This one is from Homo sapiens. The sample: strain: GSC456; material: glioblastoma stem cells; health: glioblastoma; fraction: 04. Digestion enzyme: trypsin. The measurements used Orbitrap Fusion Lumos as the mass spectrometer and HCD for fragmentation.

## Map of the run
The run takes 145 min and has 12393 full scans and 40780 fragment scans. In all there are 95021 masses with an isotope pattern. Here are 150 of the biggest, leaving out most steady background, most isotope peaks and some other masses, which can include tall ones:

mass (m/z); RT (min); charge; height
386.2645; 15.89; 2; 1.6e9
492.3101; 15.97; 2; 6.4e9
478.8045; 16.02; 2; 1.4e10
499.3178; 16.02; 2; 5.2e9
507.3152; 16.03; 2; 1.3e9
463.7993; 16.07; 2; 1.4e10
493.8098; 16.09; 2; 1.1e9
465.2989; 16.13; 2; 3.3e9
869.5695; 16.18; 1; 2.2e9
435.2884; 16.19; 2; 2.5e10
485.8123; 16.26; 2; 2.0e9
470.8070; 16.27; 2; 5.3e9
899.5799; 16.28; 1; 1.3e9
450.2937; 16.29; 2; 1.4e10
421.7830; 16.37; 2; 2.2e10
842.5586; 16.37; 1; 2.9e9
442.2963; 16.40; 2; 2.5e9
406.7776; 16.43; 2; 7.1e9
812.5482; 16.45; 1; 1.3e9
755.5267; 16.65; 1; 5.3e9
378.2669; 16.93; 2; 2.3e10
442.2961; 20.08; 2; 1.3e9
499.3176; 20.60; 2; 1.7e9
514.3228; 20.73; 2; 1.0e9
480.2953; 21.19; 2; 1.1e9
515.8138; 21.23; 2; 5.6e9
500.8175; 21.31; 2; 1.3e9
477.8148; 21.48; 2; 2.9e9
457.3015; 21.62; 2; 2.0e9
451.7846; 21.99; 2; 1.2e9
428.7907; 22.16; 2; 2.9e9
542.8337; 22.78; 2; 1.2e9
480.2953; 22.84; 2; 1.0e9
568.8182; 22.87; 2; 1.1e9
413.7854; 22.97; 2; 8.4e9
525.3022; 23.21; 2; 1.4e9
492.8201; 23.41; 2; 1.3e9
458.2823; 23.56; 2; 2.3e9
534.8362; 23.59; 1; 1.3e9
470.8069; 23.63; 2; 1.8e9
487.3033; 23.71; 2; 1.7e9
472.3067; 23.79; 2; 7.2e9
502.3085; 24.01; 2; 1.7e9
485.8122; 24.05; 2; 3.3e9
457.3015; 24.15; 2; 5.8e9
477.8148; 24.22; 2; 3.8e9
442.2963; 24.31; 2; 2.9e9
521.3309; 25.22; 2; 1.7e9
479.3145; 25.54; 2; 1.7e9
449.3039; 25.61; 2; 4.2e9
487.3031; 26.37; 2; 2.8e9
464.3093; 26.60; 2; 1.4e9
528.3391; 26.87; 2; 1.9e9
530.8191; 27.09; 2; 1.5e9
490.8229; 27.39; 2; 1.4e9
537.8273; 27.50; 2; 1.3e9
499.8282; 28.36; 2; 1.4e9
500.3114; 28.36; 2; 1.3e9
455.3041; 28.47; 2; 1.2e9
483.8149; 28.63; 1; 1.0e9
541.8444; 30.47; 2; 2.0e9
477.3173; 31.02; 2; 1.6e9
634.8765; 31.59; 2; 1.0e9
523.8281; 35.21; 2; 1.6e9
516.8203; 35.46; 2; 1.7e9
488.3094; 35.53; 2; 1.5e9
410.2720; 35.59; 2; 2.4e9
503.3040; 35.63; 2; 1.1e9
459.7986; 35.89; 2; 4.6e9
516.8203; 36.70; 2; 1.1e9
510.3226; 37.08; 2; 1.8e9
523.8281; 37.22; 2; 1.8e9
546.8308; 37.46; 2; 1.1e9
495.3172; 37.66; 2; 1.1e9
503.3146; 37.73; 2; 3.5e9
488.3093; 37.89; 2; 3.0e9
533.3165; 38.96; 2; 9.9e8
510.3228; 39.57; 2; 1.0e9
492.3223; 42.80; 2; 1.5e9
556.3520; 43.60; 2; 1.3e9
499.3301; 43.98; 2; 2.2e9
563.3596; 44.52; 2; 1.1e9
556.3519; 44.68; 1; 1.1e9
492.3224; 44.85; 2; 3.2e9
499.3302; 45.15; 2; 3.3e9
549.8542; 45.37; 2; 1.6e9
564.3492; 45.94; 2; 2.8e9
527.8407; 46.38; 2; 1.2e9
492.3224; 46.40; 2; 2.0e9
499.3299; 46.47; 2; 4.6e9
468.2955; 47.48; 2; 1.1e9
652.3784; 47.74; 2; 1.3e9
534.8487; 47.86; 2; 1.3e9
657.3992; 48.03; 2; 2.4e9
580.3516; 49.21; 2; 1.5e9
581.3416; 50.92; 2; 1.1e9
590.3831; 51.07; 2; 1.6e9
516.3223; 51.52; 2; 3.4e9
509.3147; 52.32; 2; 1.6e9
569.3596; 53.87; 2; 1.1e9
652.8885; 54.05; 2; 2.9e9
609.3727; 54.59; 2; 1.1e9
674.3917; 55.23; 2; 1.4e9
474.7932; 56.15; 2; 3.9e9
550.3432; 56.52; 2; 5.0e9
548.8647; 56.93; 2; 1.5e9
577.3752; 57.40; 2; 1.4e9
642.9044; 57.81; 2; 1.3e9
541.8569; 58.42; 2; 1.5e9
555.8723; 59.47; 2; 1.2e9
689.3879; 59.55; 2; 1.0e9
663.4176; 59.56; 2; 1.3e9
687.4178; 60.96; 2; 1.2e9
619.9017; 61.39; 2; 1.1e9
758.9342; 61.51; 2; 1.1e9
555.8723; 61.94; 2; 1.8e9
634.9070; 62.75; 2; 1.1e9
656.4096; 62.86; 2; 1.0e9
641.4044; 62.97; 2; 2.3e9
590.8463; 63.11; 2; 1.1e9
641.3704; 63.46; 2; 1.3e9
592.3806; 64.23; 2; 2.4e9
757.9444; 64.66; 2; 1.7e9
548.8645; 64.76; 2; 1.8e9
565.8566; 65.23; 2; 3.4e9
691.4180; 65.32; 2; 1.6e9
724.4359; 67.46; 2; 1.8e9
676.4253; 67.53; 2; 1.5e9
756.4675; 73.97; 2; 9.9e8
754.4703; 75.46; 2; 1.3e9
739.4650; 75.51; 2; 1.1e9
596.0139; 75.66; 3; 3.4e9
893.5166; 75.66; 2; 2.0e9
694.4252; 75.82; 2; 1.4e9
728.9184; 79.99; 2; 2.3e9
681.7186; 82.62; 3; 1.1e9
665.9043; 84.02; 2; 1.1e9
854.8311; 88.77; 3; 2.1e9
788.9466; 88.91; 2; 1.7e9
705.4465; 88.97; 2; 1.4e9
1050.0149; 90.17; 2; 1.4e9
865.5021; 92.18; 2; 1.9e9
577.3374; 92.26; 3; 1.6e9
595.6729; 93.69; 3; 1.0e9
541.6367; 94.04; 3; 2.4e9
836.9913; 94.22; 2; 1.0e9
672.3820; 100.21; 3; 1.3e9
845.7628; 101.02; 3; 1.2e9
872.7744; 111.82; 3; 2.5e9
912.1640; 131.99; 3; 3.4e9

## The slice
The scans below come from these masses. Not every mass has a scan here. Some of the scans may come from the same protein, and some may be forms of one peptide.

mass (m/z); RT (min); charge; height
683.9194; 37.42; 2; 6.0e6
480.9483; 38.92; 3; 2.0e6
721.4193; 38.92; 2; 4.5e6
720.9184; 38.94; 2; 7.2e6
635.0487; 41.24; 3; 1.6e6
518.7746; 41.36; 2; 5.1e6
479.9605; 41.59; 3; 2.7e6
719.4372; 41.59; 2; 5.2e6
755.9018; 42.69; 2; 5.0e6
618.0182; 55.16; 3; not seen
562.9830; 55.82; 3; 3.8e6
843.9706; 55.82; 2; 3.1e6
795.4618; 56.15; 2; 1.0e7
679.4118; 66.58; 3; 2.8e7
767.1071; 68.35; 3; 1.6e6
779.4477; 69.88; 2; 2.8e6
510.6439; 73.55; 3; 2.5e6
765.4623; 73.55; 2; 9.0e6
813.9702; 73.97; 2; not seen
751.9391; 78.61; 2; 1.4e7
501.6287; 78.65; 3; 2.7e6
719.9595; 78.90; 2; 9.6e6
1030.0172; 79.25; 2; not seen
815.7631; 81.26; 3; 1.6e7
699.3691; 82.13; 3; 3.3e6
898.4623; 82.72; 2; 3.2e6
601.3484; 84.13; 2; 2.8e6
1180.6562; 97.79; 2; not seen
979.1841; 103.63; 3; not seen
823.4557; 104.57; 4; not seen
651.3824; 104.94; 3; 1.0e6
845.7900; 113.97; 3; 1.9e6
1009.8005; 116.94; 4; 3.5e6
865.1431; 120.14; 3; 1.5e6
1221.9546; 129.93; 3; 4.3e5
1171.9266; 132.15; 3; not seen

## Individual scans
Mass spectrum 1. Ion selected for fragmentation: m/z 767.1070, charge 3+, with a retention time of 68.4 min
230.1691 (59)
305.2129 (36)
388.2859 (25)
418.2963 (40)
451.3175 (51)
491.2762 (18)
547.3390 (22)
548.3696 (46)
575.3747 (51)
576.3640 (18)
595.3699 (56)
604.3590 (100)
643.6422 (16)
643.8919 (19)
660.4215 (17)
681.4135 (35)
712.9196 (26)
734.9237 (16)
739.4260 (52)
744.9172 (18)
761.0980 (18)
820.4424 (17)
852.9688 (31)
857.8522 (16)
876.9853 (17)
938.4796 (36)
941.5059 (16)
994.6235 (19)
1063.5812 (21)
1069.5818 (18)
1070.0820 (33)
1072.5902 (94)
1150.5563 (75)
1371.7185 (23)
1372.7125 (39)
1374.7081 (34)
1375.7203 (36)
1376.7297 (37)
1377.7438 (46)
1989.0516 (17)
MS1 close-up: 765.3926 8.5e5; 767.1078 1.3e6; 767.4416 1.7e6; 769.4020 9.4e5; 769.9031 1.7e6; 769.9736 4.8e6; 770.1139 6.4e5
Fragment assignments: y(8) 1150.56 | y(3) 595.37 | y(1) 451.32 | b(5)^2 575.37 | b(1) 418.30 | whole tag 305.21 | y(6) 938.48 | b(7)^2 681.41 | b(10)^2 852.97 | b(2) 547.34 | parent-H2O^3 761.10 | y(11)^2 876.99 | b(3) 660.42 | y(10)^2 820.44 | y(12)^2 941.51
Potential peptides:
1. [+304.2071]-LELGK[+304.2071]PDNNDGSK[+304.2071] 99%
Source protein: E3 ubiquitin-protein ligase UBR5 (UBR5, O95071)

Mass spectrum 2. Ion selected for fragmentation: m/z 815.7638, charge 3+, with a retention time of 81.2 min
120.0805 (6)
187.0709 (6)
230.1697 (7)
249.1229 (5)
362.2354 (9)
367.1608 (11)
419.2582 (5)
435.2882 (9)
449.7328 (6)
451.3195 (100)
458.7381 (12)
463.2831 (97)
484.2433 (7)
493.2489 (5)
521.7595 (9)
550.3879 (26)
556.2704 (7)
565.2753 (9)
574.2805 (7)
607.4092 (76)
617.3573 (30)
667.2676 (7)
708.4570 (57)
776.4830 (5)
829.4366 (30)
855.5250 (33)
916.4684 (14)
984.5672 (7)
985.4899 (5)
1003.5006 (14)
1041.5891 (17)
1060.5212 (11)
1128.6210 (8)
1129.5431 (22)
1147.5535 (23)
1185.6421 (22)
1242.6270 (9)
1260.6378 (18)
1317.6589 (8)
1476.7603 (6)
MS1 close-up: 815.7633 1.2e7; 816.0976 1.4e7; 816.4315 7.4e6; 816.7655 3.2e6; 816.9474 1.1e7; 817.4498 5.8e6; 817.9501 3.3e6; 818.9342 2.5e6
Fragment assignments: y(1) 451.32 | b(2) 463.28 | y(3) 607.41 | y(4) 708.46 | y(5) 855.53 | b(6) 829.44 | b(4) 617.36 | y(2) 550.39 | b(10) 1147.55 | y(9) 1185.64 | b(10)-H2O 1129.54 | b(11) 1260.64 | y(7) 1041.59 | b(8) 1003.50 | b(7) 916.47 | b(9) 1060.52 | internal PGPD 367.16 | b(1) 362.24 | a(2) 435.29 | b(11)-H2O 1242.63 | b(12) 1317.66 | y(8) 1128.62 | y(6) 984.57 | imm. F 120.08 | internal GE 187.07 | y(5)-H2O^2 419.26 | internal FT 249.12 | b(8)-H2O 985.49
Potential peptides:
1. [+304.2071]-GTPGPDSSGSLGSGEFTGVK[+304.2071] 99%
Source protein: Epidermal growth factor receptor substrate 15-like 1 (EPS15L1, Q9UBC2)

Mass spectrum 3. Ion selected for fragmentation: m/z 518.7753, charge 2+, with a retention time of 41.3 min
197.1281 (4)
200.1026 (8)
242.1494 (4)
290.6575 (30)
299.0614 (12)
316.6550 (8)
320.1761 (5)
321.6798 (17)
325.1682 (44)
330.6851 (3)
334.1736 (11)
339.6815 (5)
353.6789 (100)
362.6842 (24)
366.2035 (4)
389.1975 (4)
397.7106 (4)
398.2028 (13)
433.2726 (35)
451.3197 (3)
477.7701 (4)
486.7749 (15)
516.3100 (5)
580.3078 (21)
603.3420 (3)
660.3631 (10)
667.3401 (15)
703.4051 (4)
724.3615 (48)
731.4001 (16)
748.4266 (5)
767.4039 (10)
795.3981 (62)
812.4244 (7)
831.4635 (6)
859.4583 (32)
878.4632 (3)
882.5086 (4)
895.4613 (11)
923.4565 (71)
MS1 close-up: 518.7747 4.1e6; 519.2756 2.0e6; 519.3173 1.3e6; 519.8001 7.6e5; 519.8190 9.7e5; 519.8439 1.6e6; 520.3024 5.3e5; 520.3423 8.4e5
Fragment assignments: -
Potential peptides: not identified

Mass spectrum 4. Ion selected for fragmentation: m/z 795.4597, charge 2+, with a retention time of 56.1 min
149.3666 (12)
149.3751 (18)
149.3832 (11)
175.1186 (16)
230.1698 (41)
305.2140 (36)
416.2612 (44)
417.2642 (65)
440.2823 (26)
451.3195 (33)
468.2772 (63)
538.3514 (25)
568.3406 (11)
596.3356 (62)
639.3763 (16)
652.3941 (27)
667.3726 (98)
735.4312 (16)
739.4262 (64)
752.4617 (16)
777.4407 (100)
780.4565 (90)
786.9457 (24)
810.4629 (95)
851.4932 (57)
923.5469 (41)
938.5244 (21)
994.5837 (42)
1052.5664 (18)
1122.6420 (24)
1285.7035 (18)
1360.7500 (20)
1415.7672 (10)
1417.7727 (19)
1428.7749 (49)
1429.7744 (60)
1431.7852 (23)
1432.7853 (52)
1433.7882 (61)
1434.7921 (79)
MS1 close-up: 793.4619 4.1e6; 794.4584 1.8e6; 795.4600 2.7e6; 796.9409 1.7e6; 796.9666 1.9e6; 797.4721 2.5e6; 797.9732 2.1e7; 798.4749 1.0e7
Fragment assignments: b(3) 667.37 | y(5) 810.46 | b(4) 780.46 | y(4) 739.43 | b(1) 468.28 | b(2) 596.34 | b(5) 851.49 | y(7) 994.58 | y(6) 923.55 | whole tag 305.21 | y(1) 451.32 | y(3) 652.39 | a(1) 440.28 | y(2) 538.35 | y(8) 1122.64 | parent-NH3^2 786.95 | b(6) 938.52 | b(7) 1052.57 | a(4) 752.46 | a(3) 639.38 | a(2) 568.34
Potential peptides:
1. [+304.2071]-YQAIASNSK[+304.2071] 99%
Source protein: Erlin-1 (ERLIN1, O75477)

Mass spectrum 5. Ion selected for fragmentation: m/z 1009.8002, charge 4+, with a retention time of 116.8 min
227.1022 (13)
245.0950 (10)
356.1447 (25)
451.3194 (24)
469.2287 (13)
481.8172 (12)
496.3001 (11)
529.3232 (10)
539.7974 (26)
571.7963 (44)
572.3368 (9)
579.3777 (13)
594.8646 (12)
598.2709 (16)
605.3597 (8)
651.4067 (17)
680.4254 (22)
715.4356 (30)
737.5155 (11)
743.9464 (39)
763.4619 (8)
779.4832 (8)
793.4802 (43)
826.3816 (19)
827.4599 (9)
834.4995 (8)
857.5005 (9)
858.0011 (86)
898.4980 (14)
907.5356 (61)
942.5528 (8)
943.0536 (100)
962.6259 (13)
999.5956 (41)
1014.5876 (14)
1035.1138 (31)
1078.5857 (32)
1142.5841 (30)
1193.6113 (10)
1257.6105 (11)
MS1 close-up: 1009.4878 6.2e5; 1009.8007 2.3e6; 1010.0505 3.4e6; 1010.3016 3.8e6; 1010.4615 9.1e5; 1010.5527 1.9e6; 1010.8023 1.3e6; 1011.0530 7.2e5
Fragment assignments: b(13)^2 943.05 | b(11)^2 858.00 | b(12)^2 907.54 | y(7)^2 571.80 | b(10)^2 793.48 | b(14)^2 999.60 | b(9)^2 743.95 | y(7)-CH4SO 1078.59 | b(15)^2 1035.11 | b(8)^2 715.44 | y(7) 1142.58 | y(7)-CH4SO^2 539.80 | internal PEE 356.14 | y(1) 451.32 | y(3) 680.43 | b(7)^2 651.41 | internal PEELE 598.27 | y(5) 898.50 | y(2) 579.38 | b(4) 962.63 | internal PE 227.10 | internal PEEL 469.23 | b(6)^2 594.86 | b(4)^2 481.82 | b(1) 737.52 | y(8) 1257.61 | internal PM[+15.9949] 245.10 | y(8)-CH4SO 1193.61 | y(4) 827.46 | y(5)-CH4SO 834.50 | y(4)-CH4SO 763.46
Potential peptides:
1. [+304.2071]-K[+304.2071]GPAPELQGVEVALAPEELELDPM[+15.9949]AM[+15.9949]TQK[+304.2071] 99%
Source protein: Splicing factor 3B subunit 2 (SF3B2, Q13435)

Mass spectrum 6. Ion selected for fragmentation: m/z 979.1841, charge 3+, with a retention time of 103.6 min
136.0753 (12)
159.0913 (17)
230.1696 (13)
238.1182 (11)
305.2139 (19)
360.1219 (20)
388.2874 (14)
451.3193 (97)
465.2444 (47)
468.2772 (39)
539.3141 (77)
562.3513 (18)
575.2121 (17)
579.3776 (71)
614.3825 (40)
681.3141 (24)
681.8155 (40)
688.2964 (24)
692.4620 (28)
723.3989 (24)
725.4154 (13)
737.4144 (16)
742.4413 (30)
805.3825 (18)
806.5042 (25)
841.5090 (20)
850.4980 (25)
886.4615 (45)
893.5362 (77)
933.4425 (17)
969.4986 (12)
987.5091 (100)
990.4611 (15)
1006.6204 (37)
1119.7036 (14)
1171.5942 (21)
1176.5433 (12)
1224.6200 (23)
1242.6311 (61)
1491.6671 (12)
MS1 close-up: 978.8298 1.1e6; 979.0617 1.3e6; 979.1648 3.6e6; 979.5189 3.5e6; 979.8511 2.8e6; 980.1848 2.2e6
Fragment assignments: b(6) 987.51 | y(1) 451.32 | y(5) 893.54 | b(2) 539.31 | y(2) 579.38 | b(9) 1242.63 | b(5) 886.46 | b(1) 468.28 | y(6) 1006.62 | y(3) 692.46 | y(4) 806.50 | internal PM[+15.9949]DTNL 688.30 | b(4) 723.40 | b(9)-H2O 1224.62 | b(8) 1171.59 | internal PM[+15.9949]D 360.12 | whole tag 305.21 | y(2)-NH3 562.35 | internal PM[+15.9949]DTN 575.21 | y(7) 1119.70 | y(10)^2 725.42 | b(6)-H2O 969.50 | imm. Y 136.08
Potential peptides:
1. [+304.2071]-YAPSYTPSAPM[+15.9949]DTNLLSNIQK[+304.2071] 99%
Source protein: Vacuolar protein sorting-associated protein 51 homolog (VPS51, Q9UID3)
Probable co-eluting peptide: [+304.2071]-C[+57.0215]PQDQGWNAEITLQM[+15.9949]VQYK[+304.2071]/3 at m/z 978.50, with y(2) 614.38 | y(3) 742.44 | b(4) 805.38 | y(4) 841.51 | b(5) 933.44 | b(6) 990.46 | b(7) 1176.54

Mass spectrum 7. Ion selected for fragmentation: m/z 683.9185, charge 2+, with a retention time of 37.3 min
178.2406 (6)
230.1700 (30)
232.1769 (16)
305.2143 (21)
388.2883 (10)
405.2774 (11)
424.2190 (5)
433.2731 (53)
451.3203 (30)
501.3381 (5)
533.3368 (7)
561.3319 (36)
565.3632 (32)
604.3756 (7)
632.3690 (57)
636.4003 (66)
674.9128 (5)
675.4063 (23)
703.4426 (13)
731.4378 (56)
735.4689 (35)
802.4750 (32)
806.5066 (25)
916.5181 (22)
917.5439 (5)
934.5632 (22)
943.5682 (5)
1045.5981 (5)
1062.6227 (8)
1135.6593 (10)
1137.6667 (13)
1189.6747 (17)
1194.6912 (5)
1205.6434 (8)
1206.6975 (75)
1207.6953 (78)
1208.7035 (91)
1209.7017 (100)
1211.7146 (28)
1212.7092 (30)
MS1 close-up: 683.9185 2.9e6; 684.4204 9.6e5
Fragment assignments: y(3) 636.40 | b(3) 632.37 | b(4) 731.44 | b(1) 433.27 | b(2) 561.33 | y(4) 735.47 | y(2) 565.36 | b(5) 802.48 | y(1) 451.32 | y(5) 806.51 | parent-NH3^2 675.41 | b(6) 916.52 | y(6) 934.56 | whole tag 305.21 | a(4) 703.44 | a(1) 405.28 | a(3) 604.38 | a(2) 533.34 | y(6)-NH3 917.54 | parent-H2O^2 674.91
Potential peptides:
1. [+304.2071]-QQAVANK[+304.2071] 99%
Source protein: Double-stranded RNA-binding protein Staufen homolog 2 (STAU2, Q9NUL3)

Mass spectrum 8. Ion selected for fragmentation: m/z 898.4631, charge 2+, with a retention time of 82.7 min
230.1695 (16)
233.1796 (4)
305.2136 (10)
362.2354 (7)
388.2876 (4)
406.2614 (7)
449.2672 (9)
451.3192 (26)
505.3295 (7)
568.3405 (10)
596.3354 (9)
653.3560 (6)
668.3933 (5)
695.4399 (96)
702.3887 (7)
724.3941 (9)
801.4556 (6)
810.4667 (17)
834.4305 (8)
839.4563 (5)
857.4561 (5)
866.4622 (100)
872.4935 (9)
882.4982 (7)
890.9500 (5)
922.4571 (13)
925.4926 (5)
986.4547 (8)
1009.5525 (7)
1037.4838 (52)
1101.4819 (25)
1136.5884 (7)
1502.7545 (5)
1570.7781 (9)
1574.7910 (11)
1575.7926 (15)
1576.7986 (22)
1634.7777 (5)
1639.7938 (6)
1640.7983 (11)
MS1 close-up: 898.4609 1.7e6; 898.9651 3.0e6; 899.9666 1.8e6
Fragment assignments: parent-CH4SO^2 866.46 | y(3) 695.44 | b(8)-CH4SO 1037.48 | y(1) 451.32 | b(8) 1101.48 | y(4) 810.47 | b(7)-CH4SO 922.46 | whole tag 305.21 | a(3) 568.34 | b(2) 449.27 | b(3) 596.34 | b(5) 724.39 | b(7) 986.45 | b(1) 362.24 | y(8)-CH4SO 1136.59 | b(4) 653.36 | y(5) 925.49
Potential peptides:
1. [+304.2071]-GSFGAM[+15.9949]DDPFK[+304.2071] 99%
Source protein: Epidermal growth factor receptor substrate 15-like 1 (EPS15L1, Q9UBC2)

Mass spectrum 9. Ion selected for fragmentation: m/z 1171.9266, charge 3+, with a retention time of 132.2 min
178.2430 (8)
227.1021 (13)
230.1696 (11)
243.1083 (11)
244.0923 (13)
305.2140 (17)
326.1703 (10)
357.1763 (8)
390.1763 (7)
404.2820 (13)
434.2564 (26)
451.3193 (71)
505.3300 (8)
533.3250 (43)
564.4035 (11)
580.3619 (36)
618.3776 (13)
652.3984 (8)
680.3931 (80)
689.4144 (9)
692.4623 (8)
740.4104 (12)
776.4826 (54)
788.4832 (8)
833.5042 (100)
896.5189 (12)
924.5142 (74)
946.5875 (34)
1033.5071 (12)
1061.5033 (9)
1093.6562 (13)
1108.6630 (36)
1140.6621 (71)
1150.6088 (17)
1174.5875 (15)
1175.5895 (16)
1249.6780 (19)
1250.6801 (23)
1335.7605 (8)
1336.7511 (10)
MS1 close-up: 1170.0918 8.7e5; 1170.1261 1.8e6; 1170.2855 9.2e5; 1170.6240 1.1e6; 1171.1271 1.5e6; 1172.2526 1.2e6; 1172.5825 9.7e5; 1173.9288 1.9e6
Fragment assignments: y(1) 451.32 | whole tag 305.21 | b(7)+i 1175.59 | b(7) 1174.59 | y(4) 740.41 | a(6) 1033.51 | b(6) 1061.50
Potential peptides:
1. [+304.2071]-SFC[+57.0215]SQFLPEEQAEIDQLFDALSSDK[+304.2071] as its M+1 isotope 60%
Source protein: MTOR-associated protein MEAK7 (MEAK7, Q6P9B6), if the peptide is right

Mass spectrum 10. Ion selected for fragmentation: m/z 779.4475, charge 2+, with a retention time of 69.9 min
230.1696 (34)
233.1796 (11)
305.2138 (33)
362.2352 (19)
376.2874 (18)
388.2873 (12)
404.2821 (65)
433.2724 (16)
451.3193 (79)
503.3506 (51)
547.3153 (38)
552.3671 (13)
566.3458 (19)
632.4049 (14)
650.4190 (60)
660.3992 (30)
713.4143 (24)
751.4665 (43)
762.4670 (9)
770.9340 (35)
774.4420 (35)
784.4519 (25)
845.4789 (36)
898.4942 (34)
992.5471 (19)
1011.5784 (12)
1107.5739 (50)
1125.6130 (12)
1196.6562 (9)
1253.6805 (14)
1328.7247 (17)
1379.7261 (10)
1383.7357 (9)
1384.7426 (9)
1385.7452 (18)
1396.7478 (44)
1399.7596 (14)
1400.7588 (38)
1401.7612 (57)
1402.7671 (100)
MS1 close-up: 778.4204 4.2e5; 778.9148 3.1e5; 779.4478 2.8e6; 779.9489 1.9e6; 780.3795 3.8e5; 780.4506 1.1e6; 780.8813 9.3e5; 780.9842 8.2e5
Fragment assignments: y(1) 451.32 | b(8) 1107.57 | b(3) 547.32 | b(6) 845.48 | b(5) 774.44 | parent-NH3^2 770.93 | y(5) 898.49 | whole tag 305.21 | b(4) 660.40 | y(4) 784.45 | y(3) 713.41 | b(7) 992.55 | y(2) 566.35 | b(1) 362.24 | b(2) 433.27 | a(4) 632.40 | y(6) 1011.58 | y(7) 1125.61 | y(8) 1196.66
Potential peptides:
1. [+304.2071]-GANINAFDK[+304.2071] 99%
Source protein: Serine/threonine-protein phosphatase 6 regulatory ankyrin repeat subunit A (ANKRD28, O15084) (or a close relative)

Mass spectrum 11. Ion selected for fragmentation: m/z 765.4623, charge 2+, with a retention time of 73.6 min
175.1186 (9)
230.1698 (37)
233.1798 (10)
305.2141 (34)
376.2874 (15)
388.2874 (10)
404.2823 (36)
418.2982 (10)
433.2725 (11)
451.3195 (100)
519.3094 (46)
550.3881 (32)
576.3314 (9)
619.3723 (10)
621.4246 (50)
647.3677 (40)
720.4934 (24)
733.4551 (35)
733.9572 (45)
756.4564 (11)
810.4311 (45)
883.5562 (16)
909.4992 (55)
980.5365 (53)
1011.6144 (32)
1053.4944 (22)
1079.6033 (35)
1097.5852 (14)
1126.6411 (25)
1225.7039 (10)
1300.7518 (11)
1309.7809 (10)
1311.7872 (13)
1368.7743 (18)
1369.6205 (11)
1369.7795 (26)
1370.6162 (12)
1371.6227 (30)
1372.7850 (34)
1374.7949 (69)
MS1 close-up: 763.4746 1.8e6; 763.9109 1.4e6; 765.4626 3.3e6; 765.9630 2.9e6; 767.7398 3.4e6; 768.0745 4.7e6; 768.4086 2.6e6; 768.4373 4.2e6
Fragment assignments: y(1) 451.32 | b(6) 909.50 | b(7) 980.54 | y(3) 621.42 | b(2) 519.31 | b(5) 810.43 | b(4) 647.37 | b(1) 404.28 | b(8) 1079.60 | whole tag 305.21 | y(7) 1011.61 | y(2) 550.39 | y(8) 1126.64 | y(4) 720.49 | y(5) 883.56 | a(1) 376.29 | parent-H2O^2 756.46 | a(4) 619.37 | b(3) 576.33
Potential peptides:
1. [+304.2071]-VDGAYVAVK[+304.2071] 99%
Source protein: E3 ubiquitin-protein ligase UBR5 (UBR5, O95071)

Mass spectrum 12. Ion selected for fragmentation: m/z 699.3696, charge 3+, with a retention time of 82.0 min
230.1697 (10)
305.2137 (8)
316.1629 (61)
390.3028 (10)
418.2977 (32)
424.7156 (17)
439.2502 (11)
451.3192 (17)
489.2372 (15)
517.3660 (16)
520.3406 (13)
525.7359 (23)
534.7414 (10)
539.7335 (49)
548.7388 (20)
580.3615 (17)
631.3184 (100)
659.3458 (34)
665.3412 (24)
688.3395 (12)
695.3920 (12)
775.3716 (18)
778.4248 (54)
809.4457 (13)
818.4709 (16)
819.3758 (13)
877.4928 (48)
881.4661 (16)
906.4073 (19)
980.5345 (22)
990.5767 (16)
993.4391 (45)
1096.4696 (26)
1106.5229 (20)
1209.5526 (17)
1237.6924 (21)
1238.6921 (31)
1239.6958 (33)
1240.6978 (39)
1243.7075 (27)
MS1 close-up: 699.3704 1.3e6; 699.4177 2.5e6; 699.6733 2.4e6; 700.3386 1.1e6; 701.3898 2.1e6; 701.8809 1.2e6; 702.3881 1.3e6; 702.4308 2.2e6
Fragment assignments: y(3)-NH3 316.16 | b(5) 778.42 | b(6) 877.49 | y(9) 993.44 | y(6) 659.35 | b(4) 665.34 | y(10) 1106.52 | y(8) 906.41 | b(7) 990.58 | y(7) 819.38 | whole tag 305.21
Potential peptides:
1. [+304.2071]-ESSGLVLLSSC[+57.0215]PQTASR 99%
Source protein: Mitochondrial mRNA pseudouridine synthase RPUSD3 (RPUSD3, Q6P087)

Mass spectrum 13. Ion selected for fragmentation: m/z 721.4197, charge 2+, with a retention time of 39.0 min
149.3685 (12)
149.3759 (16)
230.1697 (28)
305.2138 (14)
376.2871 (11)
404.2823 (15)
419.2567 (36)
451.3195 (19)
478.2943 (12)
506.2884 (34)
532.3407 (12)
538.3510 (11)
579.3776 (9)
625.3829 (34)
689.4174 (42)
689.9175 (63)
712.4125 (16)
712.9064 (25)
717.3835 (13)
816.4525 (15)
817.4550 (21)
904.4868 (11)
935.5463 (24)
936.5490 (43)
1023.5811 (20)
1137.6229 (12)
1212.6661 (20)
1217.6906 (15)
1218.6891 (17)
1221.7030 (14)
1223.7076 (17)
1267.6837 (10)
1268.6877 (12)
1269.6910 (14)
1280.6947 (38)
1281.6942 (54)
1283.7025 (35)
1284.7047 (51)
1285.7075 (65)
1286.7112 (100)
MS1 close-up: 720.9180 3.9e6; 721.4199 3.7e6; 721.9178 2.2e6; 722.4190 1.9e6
Fragment assignments: y(6)+i 936.55 | b(1) 419.26 | y(3) 625.38 | b(2) 506.29 | y(6) 935.55 | b(5)+i 817.46 | y(1) 451.32 | b(5) 816.45 | whole tag 305.21 | b(4) 717.38 | a(2) 478.29 | y(2) 538.35
Potential peptides:
1. [+304.2071]-NSPNVSSK[+304.2071] as its M+1 isotope 99%
Source protein: MTOR-associated protein MEAK7 (MEAK7, Q6P9B6)

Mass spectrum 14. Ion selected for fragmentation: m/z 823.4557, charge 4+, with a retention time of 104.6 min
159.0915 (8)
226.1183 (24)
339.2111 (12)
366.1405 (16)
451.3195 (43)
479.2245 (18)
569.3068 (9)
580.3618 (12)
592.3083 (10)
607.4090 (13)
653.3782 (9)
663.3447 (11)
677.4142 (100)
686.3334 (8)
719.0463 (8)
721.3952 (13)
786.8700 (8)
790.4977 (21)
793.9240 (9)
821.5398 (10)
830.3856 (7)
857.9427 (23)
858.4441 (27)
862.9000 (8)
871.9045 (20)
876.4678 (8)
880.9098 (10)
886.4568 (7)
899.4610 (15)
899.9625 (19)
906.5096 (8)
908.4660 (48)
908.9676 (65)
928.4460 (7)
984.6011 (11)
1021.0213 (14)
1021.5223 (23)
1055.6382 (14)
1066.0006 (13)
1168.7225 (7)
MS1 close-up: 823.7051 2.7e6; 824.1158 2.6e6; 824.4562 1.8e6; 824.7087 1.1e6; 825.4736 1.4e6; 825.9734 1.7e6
Fragment assignments: y(3) 677.41 | b(11)^2+i 908.97 | b(11)^2 908.47 | y(1) 451.32 | b(10)^2+i 858.44 | internal PQ 226.12 | b(10)^2 857.94 | b(13)^2+i 1021.52 | y(4) 790.50 | b(11)-H2O^2+i 899.96 | b(11)-H2O^2 899.46 | b(13)^2 1021.02 | b(7)^2 721.40 | y(3)^2 339.21 | y(2) 580.36
Potential peptides:
1. [+304.2071]-K[+304.2071]IEEAM[+15.9949]DGSETPQLFTVLPEK[+304.2071] 90%
Source protein: Splicing factor 3B subunit 2 (SF3B2, Q13435)

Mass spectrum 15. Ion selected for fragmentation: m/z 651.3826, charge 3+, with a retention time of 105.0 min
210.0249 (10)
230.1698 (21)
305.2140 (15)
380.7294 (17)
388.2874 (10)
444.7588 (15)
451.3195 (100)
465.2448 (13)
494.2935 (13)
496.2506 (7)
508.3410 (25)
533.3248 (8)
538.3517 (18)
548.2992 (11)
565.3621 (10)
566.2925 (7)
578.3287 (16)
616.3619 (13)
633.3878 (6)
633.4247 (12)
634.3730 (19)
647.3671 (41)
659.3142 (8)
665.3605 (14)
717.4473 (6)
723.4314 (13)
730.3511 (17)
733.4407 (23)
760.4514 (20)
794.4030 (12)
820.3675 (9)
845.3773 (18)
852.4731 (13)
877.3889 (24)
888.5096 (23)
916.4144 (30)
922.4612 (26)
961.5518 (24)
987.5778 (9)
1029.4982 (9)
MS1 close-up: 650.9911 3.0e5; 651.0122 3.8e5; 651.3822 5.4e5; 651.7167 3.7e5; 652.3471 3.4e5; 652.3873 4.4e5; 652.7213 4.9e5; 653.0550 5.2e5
Fragment assignments: y(1) 451.32 | b(4) 647.37 | b(6) 888.51 | b(5) 760.45 | whole tag 305.21 | y(4) 723.43 | y(5) 852.47 | b(3) 548.30 | y(2) 565.36 | b(7) 987.58
Potential peptides:
1. [+304.2071]-AGDVIQVLEASNK[+304.2071] 99%
Source protein: Spermatogenesis-associated protein 13 (SPATA13, Q96N96)

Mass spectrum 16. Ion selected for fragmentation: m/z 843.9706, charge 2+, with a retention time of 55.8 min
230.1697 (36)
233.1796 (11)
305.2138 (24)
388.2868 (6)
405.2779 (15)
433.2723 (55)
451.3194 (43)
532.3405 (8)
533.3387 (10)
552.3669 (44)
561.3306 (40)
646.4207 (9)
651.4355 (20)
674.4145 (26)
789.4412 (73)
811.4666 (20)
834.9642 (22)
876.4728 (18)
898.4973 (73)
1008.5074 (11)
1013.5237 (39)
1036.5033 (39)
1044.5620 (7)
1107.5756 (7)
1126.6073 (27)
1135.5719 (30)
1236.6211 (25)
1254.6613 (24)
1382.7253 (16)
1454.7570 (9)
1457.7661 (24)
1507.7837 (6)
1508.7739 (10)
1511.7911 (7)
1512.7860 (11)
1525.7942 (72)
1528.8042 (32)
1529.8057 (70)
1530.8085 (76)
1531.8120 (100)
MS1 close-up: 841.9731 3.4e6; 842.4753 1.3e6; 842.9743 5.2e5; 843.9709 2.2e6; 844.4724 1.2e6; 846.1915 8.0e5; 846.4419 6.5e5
Fragment assignments: b(4) 789.44 | y(5) 898.50 | b(1) 433.27 | y(2) 552.37 | y(1) 451.32 | b(2) 561.33 | y(6) 1013.52 | b(6) 1036.50 | b(7) 1135.57 | y(7) 1126.61 | b(3) 674.41 | b(8) 1236.62 | y(8) 1254.66 | whole tag 305.21 | parent-H2O^2 834.96 | y(3) 651.44 | y(4) 811.47 | b(5) 876.47 | a(1) 405.28 | a(6) 1008.51 | a(2) 533.34 | a(3) 646.42 | a(7) 1107.58
Potential peptides:
1. [+304.2071]-QQLDSC[+57.0215]VTK[+304.2071] 99%
Source protein: Protein FAM136A (FAM136A, Q96C01)

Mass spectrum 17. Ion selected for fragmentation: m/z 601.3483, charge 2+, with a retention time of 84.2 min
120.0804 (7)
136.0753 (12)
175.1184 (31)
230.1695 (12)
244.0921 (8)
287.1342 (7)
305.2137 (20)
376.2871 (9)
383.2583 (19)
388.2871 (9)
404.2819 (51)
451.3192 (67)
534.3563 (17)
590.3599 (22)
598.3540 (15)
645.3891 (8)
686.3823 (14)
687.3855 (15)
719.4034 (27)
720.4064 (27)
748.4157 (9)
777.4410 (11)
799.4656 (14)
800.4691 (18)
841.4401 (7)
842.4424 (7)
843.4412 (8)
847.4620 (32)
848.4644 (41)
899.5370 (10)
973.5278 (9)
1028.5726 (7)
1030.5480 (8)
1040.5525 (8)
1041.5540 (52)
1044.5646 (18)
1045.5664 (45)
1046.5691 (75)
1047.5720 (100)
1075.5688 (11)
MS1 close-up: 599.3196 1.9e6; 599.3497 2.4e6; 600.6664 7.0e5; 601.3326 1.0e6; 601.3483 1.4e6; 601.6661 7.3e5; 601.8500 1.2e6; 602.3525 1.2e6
Fragment assignments: y(1) 175.12 | whole tag 305.21 | b(4) 799.47 | b(3) 686.38 | imm. Y 136.08 | y(2)-NH3 287.13 | imm. F 120.08
Potential peptides:
1. [+304.2071]-YFALVER 90%
Source protein: Vacuolar protein sorting-associated protein 51 homolog (VPS51, Q9UID3)
Probable co-eluting peptide: [+304.2071]-VWEQIDQM[+15.9949]K[+304.2071]/3 at m/z 601.00, with y(1) 451.32 | b(2) 590.36 | y(2) 598.35 | b(3) 719.40 | y(4) 841.44 | b(4) 847.46 | b(6) 1075.57

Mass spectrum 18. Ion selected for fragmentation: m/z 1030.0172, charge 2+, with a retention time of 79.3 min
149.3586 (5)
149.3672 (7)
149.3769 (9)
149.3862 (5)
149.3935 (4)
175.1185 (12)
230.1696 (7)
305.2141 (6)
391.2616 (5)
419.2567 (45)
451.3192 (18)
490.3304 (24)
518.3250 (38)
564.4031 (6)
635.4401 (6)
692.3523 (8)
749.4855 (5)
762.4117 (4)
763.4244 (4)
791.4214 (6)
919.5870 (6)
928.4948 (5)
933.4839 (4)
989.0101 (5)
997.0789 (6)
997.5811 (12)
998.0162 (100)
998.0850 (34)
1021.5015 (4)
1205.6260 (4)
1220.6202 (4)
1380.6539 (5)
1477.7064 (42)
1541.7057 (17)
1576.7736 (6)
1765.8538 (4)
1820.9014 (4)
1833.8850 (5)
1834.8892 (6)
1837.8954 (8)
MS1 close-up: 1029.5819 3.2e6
Fragment assignments: parent-CH4SO^2 998.02 | b(1) 419.26 | y(14)-CH4SO 1477.71 | b(2) 518.33 | a(2) 490.33 | y(14) 1541.71 | y(1) 175.12 | y(15)-CH4SO 1576.77 | whole tag 305.21 | a(1) 391.26 | b(11) 1380.65 | parent-NH3^2 1021.50 | y(12)-CH4SO 1220.62 | b(6) 933.48 | y(6)-CH4SO 762.41
Potential peptides:
1. [+304.2071]-NVPC[+57.0215]GTSGGVM[+15.9949]IYIDR 90%
Source protein: Erlin-1 (ERLIN1, O75477)

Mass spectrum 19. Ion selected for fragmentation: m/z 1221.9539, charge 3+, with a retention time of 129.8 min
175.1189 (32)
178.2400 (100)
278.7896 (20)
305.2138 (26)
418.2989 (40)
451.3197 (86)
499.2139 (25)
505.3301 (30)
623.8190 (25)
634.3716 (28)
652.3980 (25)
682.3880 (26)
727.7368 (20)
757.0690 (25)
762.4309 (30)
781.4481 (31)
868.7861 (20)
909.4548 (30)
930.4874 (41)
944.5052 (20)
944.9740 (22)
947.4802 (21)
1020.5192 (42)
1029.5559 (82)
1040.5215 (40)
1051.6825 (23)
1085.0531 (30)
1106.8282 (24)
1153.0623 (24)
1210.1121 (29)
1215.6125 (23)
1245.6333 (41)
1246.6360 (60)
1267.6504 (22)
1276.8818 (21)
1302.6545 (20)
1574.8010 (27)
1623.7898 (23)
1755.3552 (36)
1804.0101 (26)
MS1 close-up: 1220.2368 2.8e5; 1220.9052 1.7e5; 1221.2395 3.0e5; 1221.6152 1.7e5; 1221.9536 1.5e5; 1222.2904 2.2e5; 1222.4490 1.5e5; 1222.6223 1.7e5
Fragment assignments: y(12)+i 1246.64 | y(20)^2 1020.52 | y(12) 1245.63 | b(6) 1040.52 | y(1) 175.12 | b(4) 762.43 | b(2) 505.33 | b(14)^2 909.45 | b(3) 634.37 | y(15) 1574.80 | whole tag 305.21 | b(19)^2 1153.06 | parent-H2O^3 1215.61 | b(8) 1267.65 | b(15)^2 944.97 | y(9) 947.48
Potential peptides:
1. [+304.2071]-SLEQYDQVLDGAHGASLTDLANLSEGVSLAER as its M+1 isotope 90%
Source protein: Epidermal growth factor receptor substrate 15-like 1 (EPS15L1, Q9UBC2)

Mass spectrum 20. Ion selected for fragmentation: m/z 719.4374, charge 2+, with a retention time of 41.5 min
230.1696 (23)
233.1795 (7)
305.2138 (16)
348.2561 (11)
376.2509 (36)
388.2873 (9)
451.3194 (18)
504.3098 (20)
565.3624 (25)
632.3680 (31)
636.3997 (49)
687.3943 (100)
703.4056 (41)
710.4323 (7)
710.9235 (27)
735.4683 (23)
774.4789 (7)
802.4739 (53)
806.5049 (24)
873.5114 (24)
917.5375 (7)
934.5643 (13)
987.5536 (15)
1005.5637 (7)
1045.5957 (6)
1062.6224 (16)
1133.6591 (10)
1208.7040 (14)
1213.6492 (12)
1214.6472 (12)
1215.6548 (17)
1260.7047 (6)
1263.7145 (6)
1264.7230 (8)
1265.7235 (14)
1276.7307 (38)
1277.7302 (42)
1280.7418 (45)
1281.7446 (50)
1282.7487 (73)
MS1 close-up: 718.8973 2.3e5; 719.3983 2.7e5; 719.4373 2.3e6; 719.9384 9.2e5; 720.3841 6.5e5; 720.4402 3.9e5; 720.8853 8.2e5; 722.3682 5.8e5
Compared with scan 7, this peptide measures about 71.04 Da heavier. Recurring here: scan 7's y(1), y(2), y(3), y(4), y(5) and y(6). Moved by the same mass: that scan's b(1) to 504.31 (b(2) here), b(2) to 632.37 (b(3) here), b(3) to 703.41 (b(4) here), b(4) to 802.47 (b(5) here), b(5) to 873.51 (b(6) here).
Fragment assignments: b(5) 802.47 | y(3) 636.40 | b(4) 703.41 | b(1) 376.25 | b(3) 632.37 | parent-NH3^2 710.92 | y(2) 565.36 | y(5) 806.50 | b(6) 873.51 | y(4) 735.47 | b(2) 504.31 | y(1) 451.32 | whole tag 305.21 | y(7) 1062.62 | b(7) 987.55 | y(6) 934.56 | a(1) 348.26 | a(5) 774.48 | y(6)-NH3 917.54 | parent-H2O^2 710.43 | y(7)-NH3 1045.60
Potential peptides:
1. [+304.2071]-AQQAVANK[+304.2071] 99%
Source protein: Double-stranded RNA-binding protein Staufen homolog 2 (STAU2, Q9NUL3)

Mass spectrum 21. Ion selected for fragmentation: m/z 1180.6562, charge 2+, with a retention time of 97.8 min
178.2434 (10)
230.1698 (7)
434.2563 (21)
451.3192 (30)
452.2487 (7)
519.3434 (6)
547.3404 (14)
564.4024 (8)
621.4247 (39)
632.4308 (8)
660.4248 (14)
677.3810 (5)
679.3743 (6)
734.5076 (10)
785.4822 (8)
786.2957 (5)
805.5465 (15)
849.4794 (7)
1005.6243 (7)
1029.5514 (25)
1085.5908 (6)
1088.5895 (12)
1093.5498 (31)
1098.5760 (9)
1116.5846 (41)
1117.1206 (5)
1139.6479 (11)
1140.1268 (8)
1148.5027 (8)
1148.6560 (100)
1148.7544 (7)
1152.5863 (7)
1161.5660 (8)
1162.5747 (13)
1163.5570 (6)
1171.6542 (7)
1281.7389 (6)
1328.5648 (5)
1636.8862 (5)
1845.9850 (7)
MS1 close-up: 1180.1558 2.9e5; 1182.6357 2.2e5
Fragment assignments: y(3) 621.42 | y(1) 451.32 | b(1) 434.26 | y(5) 805.55 | b(2) 547.34 | b(3) 660.42 | y(4) 734.51 | y(2) 564.40 | a(3) 632.43 | y(7) 1005.62 | a(2) 519.34
Potential peptides:
1. [+304.2071]-ELLM[+15.9949]NGTSSTAEAIGLK[+304.2071] as its M+1 isotope 98%
Source protein: Double-stranded RNA-binding protein Staufen homolog 2 (STAU2, Q9NUL3)

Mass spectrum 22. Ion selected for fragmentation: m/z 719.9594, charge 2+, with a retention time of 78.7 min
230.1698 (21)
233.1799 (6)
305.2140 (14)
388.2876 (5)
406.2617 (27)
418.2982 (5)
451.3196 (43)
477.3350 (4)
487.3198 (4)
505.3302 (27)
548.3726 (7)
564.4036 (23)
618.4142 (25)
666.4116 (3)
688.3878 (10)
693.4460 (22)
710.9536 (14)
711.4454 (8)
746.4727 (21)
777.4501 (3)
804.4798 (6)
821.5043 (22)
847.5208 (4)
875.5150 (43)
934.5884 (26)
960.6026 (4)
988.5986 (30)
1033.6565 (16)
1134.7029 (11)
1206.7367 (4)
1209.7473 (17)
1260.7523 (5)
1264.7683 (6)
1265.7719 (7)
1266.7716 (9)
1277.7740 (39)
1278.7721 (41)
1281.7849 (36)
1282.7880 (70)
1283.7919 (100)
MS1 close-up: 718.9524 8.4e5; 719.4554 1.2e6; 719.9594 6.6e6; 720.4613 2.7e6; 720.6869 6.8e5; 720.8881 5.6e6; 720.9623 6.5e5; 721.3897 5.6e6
Fragment assignments: y(1) 451.32 | b(5) 875.52 | b(6) 988.60 | b(2) 505.33 | b(1) 406.26 | y(5) 934.59 | b(3) 618.41 | y(2) 564.40 | y(3) 693.45 | y(4) 821.50 | b(4) 746.47 | y(6) 1033.66 | whole tag 305.21 | parent-H2O^2 710.95 | parent-NH3^2 711.45 | y(4)-NH3 804.48 | b(2)-H2O 487.32 | a(5) 847.52 | a(2) 477.34 | a(6) 960.60
Potential peptides:
1. [+304.2071]-TVLQELK[+304.2071] 70%
2. [+304.2071]-TVLQEIK[+304.2071] 30%
Leucine and isoleucine cannot be told apart here.
Source protein: Double-stranded RNA-binding protein Staufen homolog 2 (STAU2, Q9NUL3) (or a close relative)

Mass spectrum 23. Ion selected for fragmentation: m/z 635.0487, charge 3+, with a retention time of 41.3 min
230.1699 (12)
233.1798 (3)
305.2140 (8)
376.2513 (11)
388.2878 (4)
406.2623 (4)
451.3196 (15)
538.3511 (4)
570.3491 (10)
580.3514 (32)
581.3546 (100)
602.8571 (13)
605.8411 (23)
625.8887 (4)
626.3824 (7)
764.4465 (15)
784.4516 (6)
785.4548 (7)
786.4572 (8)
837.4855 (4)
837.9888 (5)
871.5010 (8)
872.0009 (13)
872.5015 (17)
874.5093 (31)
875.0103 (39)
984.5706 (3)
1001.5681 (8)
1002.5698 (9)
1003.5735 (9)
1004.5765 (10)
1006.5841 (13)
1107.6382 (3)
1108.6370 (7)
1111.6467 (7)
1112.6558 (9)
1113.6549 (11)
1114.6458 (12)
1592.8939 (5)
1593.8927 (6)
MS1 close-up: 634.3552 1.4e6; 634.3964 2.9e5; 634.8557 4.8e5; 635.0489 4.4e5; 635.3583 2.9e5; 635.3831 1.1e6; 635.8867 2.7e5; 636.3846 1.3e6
Fragment assignments: y(1) 451.32 | y(4) 764.45 | b(5)^2 570.35 | whole tag 305.21 | y(2) 538.35 | y(6)-NH3^2 625.89 | b(1) 406.26
Potential peptides:
1. [+304.2071]-TTEAK[+304.2071]PESK[+304.2071] 90%
Source protein: E3 ubiquitin-protein ligase UBR5 (UBR5, O95071)

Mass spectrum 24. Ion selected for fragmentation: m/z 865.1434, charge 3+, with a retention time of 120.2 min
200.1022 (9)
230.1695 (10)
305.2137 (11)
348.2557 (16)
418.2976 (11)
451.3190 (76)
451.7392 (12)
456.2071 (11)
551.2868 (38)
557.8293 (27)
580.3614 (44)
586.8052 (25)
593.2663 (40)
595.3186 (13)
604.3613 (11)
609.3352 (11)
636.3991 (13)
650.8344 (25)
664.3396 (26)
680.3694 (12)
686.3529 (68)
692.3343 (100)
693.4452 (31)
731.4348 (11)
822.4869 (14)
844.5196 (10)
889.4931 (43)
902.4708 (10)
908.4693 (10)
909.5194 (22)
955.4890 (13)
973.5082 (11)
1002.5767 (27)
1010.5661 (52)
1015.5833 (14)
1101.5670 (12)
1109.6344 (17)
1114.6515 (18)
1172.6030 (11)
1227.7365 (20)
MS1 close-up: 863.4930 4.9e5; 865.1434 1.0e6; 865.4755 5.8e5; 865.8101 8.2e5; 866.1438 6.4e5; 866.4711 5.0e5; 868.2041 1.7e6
Fragment assignments: b(3) 692.33 | y(1) 451.32 | b(10)^2 686.35 | y(6) 1010.57 | y(2) 580.36 | b(2) 593.27 | b(7)^2 551.29 | y(3) 693.45 | a(3) 664.34 | b(9)^2 650.83 | b(8)^2 586.81 | y(5) 909.52 | y(7) 1109.63 | y(4) 822.49 | b(6)-H2O 955.49 | b(7) 1101.57 | b(5)^2 451.74 | b(8) 1172.60 | b(6) 973.51 | internal PLAQAQ 609.34 | b(1) 456.21 | whole tag 305.21 | b(5) 902.47 | internal AQ 200.10
Potential peptides:
1. [+304.2071]-C[+47.9847]HVPLAQAQALVTSELEK[+304.2071] 90%
Source protein: Protein FAM136A (FAM136A, Q96C01)

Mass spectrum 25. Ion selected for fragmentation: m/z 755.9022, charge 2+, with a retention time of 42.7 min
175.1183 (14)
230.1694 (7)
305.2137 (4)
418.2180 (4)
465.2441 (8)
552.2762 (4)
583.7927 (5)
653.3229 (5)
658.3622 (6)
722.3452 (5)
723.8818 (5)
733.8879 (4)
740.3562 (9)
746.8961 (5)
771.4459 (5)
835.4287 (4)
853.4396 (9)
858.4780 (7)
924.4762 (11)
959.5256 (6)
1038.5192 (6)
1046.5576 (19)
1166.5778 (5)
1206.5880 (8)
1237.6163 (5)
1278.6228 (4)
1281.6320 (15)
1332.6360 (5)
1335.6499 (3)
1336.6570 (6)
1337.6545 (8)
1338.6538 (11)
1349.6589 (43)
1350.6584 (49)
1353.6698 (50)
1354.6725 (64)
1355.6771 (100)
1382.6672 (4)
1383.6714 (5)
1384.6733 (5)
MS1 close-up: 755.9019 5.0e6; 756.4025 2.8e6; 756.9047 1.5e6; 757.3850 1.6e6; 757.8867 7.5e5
Fragment assignments: y(10) 1046.56 | y(1) 175.12 | b(6) 924.48 | b(4) 740.36 | b(5) 853.44 | b(1) 465.24 | y(8) 858.48 | b(7) 1038.52 | y(6) 658.36 | y(9) 959.53 | parent-H2O^2 746.90 | b(9) 1237.62 | y(7) 771.45 | b(3) 653.32 | b(4)-H2O 722.35 | b(8) 1166.58 | whole tag 305.21 | b(2) 552.28 | b(5)-H2O 835.43
Potential peptides:
1. [+304.2071]-C[+57.0215]STSIANQAVR 99%
Source protein: PDZ and LIM domain protein 2 (PDLIM2, Q96JY6)

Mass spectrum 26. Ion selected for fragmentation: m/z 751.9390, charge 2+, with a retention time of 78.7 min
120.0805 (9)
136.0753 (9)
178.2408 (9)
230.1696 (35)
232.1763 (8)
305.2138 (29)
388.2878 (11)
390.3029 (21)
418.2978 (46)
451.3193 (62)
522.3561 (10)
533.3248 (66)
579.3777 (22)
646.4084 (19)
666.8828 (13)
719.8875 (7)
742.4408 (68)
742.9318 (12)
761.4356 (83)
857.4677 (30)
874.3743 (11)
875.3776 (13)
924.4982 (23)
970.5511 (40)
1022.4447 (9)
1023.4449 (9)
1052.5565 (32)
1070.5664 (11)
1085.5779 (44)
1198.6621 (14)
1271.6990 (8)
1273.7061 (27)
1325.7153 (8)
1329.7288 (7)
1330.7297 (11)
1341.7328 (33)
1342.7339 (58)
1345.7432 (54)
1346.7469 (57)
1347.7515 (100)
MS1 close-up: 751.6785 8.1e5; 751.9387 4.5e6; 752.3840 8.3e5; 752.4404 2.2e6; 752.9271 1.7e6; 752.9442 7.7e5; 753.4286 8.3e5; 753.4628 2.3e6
Fragment assignments: b(4) 761.44 | y(3) 742.44 | b(2) 533.32 | y(1) 451.32 | b(1) 418.30 | y(6) 1085.58 | y(5) 970.55 | b(6) 1052.56 | y(4) 857.47 | whole tag 305.21 | b(5) 924.50 | y(2) 579.38 | a(1) 390.30 | b(3) 646.41 | parent-H2O^2 742.93 | imm. Y 136.08
Potential peptides:
1. [+304.2071]-IDIDYQK[+304.2071] 99%
Source protein: Splicing factor 3B subunit 2 (SF3B2, Q13435)

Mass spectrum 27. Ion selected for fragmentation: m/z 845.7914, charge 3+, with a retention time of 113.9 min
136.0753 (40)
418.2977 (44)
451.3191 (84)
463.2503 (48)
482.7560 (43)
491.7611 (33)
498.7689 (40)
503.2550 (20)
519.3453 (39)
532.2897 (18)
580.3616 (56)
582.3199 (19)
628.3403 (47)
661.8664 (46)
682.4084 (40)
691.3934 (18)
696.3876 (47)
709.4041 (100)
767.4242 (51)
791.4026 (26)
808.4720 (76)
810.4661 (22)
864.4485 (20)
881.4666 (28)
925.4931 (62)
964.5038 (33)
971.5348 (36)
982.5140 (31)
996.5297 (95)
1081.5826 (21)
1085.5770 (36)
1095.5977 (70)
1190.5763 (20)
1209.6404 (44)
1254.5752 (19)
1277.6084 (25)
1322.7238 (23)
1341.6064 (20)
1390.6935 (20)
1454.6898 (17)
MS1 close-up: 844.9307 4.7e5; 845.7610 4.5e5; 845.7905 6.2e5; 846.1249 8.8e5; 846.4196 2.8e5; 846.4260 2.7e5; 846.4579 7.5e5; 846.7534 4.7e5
Fragment assignments: y(3) 709.40 | b(6) 996.53 | y(1) 451.32 | y(4) 808.47 | b(7) 1095.60 | b(5) 925.49 | y(2) 580.36 | b(8) 1209.64 | b(1) 418.30 | imm. Y 136.08 | b(3) 682.41 | b(2) 519.35 | y(5) 971.53 | y(6) 1085.58 | b(9) 1322.72 | b(4) 810.47 | y(3)-H2O 691.39
Potential peptides:
1. [+304.2071]-LTYQDAVNLQNYVEEK[+304.2071] 99%
Source protein: E3 ubiquitin-protein ligase UBR5 (UBR5, O95071)
Probable co-eluting peptide: [+304.2071]-DLYANTVLSGGTTM[+15.9949]YPGIADR/3 at m/z 845.76, with y(6) 628.34 | b(3) 696.39 | b(4) 767.42 | y(7) 791.40 | b(5) 881.47 | b(6) 982.51 | b(7) 1081.58 | y(12) 1254.58 | y(13) 1341.61 | y(14) 1454.69

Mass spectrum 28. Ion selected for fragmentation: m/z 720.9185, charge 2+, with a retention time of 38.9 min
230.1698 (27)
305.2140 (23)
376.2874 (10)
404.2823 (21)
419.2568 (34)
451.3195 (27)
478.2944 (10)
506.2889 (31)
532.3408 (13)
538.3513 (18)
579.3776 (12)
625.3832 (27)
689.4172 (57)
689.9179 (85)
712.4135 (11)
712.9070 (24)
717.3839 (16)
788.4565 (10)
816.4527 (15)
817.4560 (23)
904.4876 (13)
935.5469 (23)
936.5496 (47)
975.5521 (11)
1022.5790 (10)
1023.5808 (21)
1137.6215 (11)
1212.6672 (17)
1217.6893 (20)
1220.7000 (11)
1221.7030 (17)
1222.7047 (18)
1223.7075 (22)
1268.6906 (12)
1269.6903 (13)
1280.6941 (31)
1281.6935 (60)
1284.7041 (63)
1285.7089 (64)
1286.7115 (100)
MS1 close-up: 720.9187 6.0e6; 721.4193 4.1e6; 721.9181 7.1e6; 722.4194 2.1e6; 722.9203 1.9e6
Fragment assignments: b(1) 419.26 | b(2) 506.29 | y(1) 451.32 | y(3) 625.38 | y(6) 935.55 | whole tag 305.21 | y(2) 538.35 | b(4) 717.38 | b(5) 816.45 | a(5) 788.46 | a(2) 478.29 | y(7) 1022.58
Potential peptides:
1. [+304.2071]-NSPNVSSK[+304.2071] 99%
Source protein: MTOR-associated protein MEAK7 (MEAK7, Q6P9B6)

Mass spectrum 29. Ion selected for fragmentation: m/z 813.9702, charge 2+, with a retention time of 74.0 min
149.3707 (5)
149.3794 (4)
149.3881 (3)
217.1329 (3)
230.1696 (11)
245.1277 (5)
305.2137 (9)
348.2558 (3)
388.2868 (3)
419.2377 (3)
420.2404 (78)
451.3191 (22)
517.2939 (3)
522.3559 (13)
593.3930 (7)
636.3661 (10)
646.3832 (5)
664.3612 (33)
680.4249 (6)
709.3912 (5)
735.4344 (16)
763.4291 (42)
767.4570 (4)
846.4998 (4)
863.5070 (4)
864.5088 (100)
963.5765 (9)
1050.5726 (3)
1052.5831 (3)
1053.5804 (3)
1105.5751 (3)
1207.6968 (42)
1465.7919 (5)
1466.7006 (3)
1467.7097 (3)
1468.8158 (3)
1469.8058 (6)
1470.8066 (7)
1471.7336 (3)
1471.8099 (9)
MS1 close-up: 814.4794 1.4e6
Fragment assignments: y(6) 864.51 | b(1) 420.24 | b(4) 763.43 | y(9) 1207.70 | b(3) 664.36 | y(1) 451.32 | a(4) 735.43 | y(2) 522.36 | a(3) 636.37 | y(7) 963.58 | whole tag 305.21 | y(3) 593.39 | y(4) 680.42 | internal PF 245.13 | y(5) 767.46 | y(6)-H2O 846.50 | b(8) 1105.58 | b(2) 517.29 | internal PF-CO 217.13
Potential peptides:
1. [+304.2071]-DPFVPSSAAK[+304.2071] 99%
Source protein: Epidermal growth factor receptor substrate 15-like 1 (EPS15L1, Q9UBC2)

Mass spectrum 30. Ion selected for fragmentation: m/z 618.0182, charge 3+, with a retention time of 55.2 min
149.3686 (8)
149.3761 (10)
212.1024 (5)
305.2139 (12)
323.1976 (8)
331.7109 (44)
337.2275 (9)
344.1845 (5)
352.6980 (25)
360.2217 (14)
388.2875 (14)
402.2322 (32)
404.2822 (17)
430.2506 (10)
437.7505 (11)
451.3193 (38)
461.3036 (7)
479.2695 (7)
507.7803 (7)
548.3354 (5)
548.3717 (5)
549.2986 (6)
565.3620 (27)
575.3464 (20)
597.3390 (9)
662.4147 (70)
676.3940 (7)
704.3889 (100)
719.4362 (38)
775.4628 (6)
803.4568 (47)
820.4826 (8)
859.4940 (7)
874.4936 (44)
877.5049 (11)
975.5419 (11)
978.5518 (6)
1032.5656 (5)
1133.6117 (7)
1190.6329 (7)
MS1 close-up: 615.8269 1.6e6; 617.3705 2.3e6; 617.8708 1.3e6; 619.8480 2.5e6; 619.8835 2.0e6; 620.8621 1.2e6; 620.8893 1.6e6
Fragment assignments: b(4) 704.39 | y(3) 662.41 | b(5) 803.46 | y(3)^2 331.71 | b(6) 874.49 | y(1) 451.32 | y(4) 719.44 | y(5)-NH3^2 402.23 | y(2) 565.36 | b(3) 575.35 | b(1) 404.28 | y(4)^2 360.22 | whole tag 305.21 | y(6) 877.50 | b(7) 975.54 | y(6)-H2O^2 430.25 | y(3)-NH3^2 323.20 | y(5) 820.48 | b(10) 1190.63 | y(6)-H2O 859.49 | b(2) 461.30 | b(9) 1133.61 | a(4) 676.39 | y(7) 978.55 | a(5) 775.46 | internal PN 212.10 | b(8) 1032.57 | y(2)-NH3 548.34
Potential peptides:
1. [+304.2071]-VGNEVATGTGPNK[+304.2071] 99%
Source protein: Double-stranded RNA-binding protein Staufen homolog 2 (STAU2, Q9NUL3)

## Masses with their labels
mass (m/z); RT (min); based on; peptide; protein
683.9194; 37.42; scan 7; [+304.2071]-QQAVANK[+304.2071]; STAU2
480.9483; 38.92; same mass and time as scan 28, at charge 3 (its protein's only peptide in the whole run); [+304.2071]-NSPNVSSK[+304.2071]; MEAK7 (rests on one peptide)
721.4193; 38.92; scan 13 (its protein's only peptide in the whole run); [+304.2071]-NSPNVSSK[+304.2071] as its M+1 isotope; MEAK7 (rests on one peptide)
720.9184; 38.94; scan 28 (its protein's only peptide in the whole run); [+304.2071]-NSPNVSSK[+304.2071]; MEAK7 (rests on one peptide)
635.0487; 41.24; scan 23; [+304.2071]-TTEAK[+304.2071]PESK[+304.2071]; UBR5
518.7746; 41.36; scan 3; unknown; -
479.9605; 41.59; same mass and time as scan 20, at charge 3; [+304.2071]-AQQAVANK[+304.2071]; STAU2
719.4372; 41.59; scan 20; [+304.2071]-AQQAVANK[+304.2071]; STAU2
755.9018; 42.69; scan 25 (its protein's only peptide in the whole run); [+304.2071]-C[+57.0215]STSIANQAVR; PDLIM2 (rests on one peptide)
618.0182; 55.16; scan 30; [+304.2071]-VGNEVATGTGPNK[+304.2071]; STAU2
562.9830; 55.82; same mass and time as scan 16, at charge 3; [+304.2071]-QQLDSC[+57.0215]VTK[+304.2071]; FAM136A
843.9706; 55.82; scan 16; [+304.2071]-QQLDSC[+57.0215]VTK[+304.2071]; FAM136A
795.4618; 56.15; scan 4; [+304.2071]-YQAIASNSK[+304.2071]; ERLIN1
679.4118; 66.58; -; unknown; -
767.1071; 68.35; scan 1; [+304.2071]-LELGK[+304.2071]PDNNDGSK[+304.2071]; UBR5
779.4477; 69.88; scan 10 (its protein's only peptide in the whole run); [+304.2071]-GANINAFDK[+304.2071]; ANKRD28 (or a close relative) (rests on one peptide)
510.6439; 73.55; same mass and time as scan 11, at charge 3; [+304.2071]-VDGAYVAVK[+304.2071]; UBR5
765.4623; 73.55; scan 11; [+304.2071]-VDGAYVAVK[+304.2071]; UBR5
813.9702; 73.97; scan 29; [+304.2071]-DPFVPSSAAK[+304.2071]; EPS15L1
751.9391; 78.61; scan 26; [+304.2071]-IDIDYQK[+304.2071]; SF3B2
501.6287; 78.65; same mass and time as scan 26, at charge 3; [+304.2071]-IDIDYQK[+304.2071]; SF3B2
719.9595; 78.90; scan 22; [+304.2071]-TVLQELK[+304.2071] (I or L uncertain); STAU2 (or a close relative)
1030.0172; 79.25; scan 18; [+304.2071]-NVPC[+57.0215]GTSGGVM[+15.9949]IYIDR; ERLIN1
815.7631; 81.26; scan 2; [+304.2071]-GTPGPDSSGSLGSGEFTGVK[+304.2071]; EPS15L1
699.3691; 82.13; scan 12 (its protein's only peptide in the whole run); [+304.2071]-ESSGLVLLSSC[+57.0215]PQTASR; RPUSD3 (rests on one peptide)
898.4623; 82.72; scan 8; [+304.2071]-GSFGAM[+15.9949]DDPFK[+304.2071]; EPS15L1
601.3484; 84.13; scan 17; [+304.2071]-YFALVER; VPS51
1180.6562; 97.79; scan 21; [+304.2071]-ELLM[+15.9949]NGTSSTAEAIGLK[+304.2071] as its M+1 isotope; STAU2
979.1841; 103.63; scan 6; [+304.2071]-YAPSYTPSAPM[+15.9949]DTNLLSNIQK[+304.2071]; VPS51
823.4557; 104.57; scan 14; [+304.2071]-K[+304.2071]IEEAM[+15.9949]DGSETPQLFTVLPEK[+304.2071]; SF3B2
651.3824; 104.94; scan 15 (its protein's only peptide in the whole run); [+304.2071]-AGDVIQVLEASNK[+304.2071]; SPATA13 (rests on one peptide)
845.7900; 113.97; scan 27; [+304.2071]-LTYQDAVNLQNYVEEK[+304.2071]; UBR5
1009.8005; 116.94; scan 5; [+304.2071]-K[+304.2071]GPAPELQGVEVALAPEELELDPM[+15.9949]AM[+15.9949]TQK[+304.2071]; SF3B2
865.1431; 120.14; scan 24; [+304.2071]-C[+47.9847]HVPLAQAQALVTSELEK[+304.2071]; FAM136A
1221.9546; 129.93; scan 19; [+304.2071]-SLEQYDQVLDGAHGASLTDLANLSEGVSLAER as its M+1 isotope; EPS15L1
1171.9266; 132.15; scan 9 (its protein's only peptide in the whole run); [+304.2071]-SFC[+57.0215]SQFLPEEQAEIDQLFDALSSDK[+304.2071] as its M+1 isotope (uncertain); MEAK7, if the peptide is right (rests on one peptide)

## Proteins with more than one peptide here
- Scans 1, 11, 23 and 27: 4 peptides of E3 ubiquitin-protein ligase UBR5 (UBR5, O95071). These scans cover residues 79-91, 591-599, 673-681 and 1819-1834 of its 2799 residues.
- Scans 2, 8, 19 and 29: 4 peptides of Epidermal growth factor receptor substrate 15-like 1 (EPS15L1, Q9UBC2). These scans cover residues 365-384, 560-602 and 839-848 of its 864 residues.
- Scans 4 and 18: 2 peptides of Erlin-1 (ERLIN1, O75477). These scans cover residues 75-90 and 288-296 of its 348 residues.
- Scans 5, 14 and 26: 3 peptides of Splicing factor 3B subunit 2 (SF3B2, Q13435). These scans cover residues 564-570, 770-790 and 815-843 of its 895 residues.
- Scans 6 and 17: 2 peptides of Vacuolar protein sorting-associated protein 51 homolog (VPS51, Q9UID3). These scans cover residues 348-354 and 660-680 of its 782 residues.
- Scans 7, 20, 21, 22 and 30: 5 peptides of Double-stranded RNA-binding protein Staufen homolog 2 (STAU2, Q9NUL3). These scans cover residues 61-68, 267-273, 346-358 and 467-483 of its 570 residues. 1 of the peptides could also come from a close relative.
- Scans 16 and 24: 2 peptides of Protein FAM136A (FAM136A, Q96C01). These scans cover residues 57-74 and 105-113 of its 138 residues.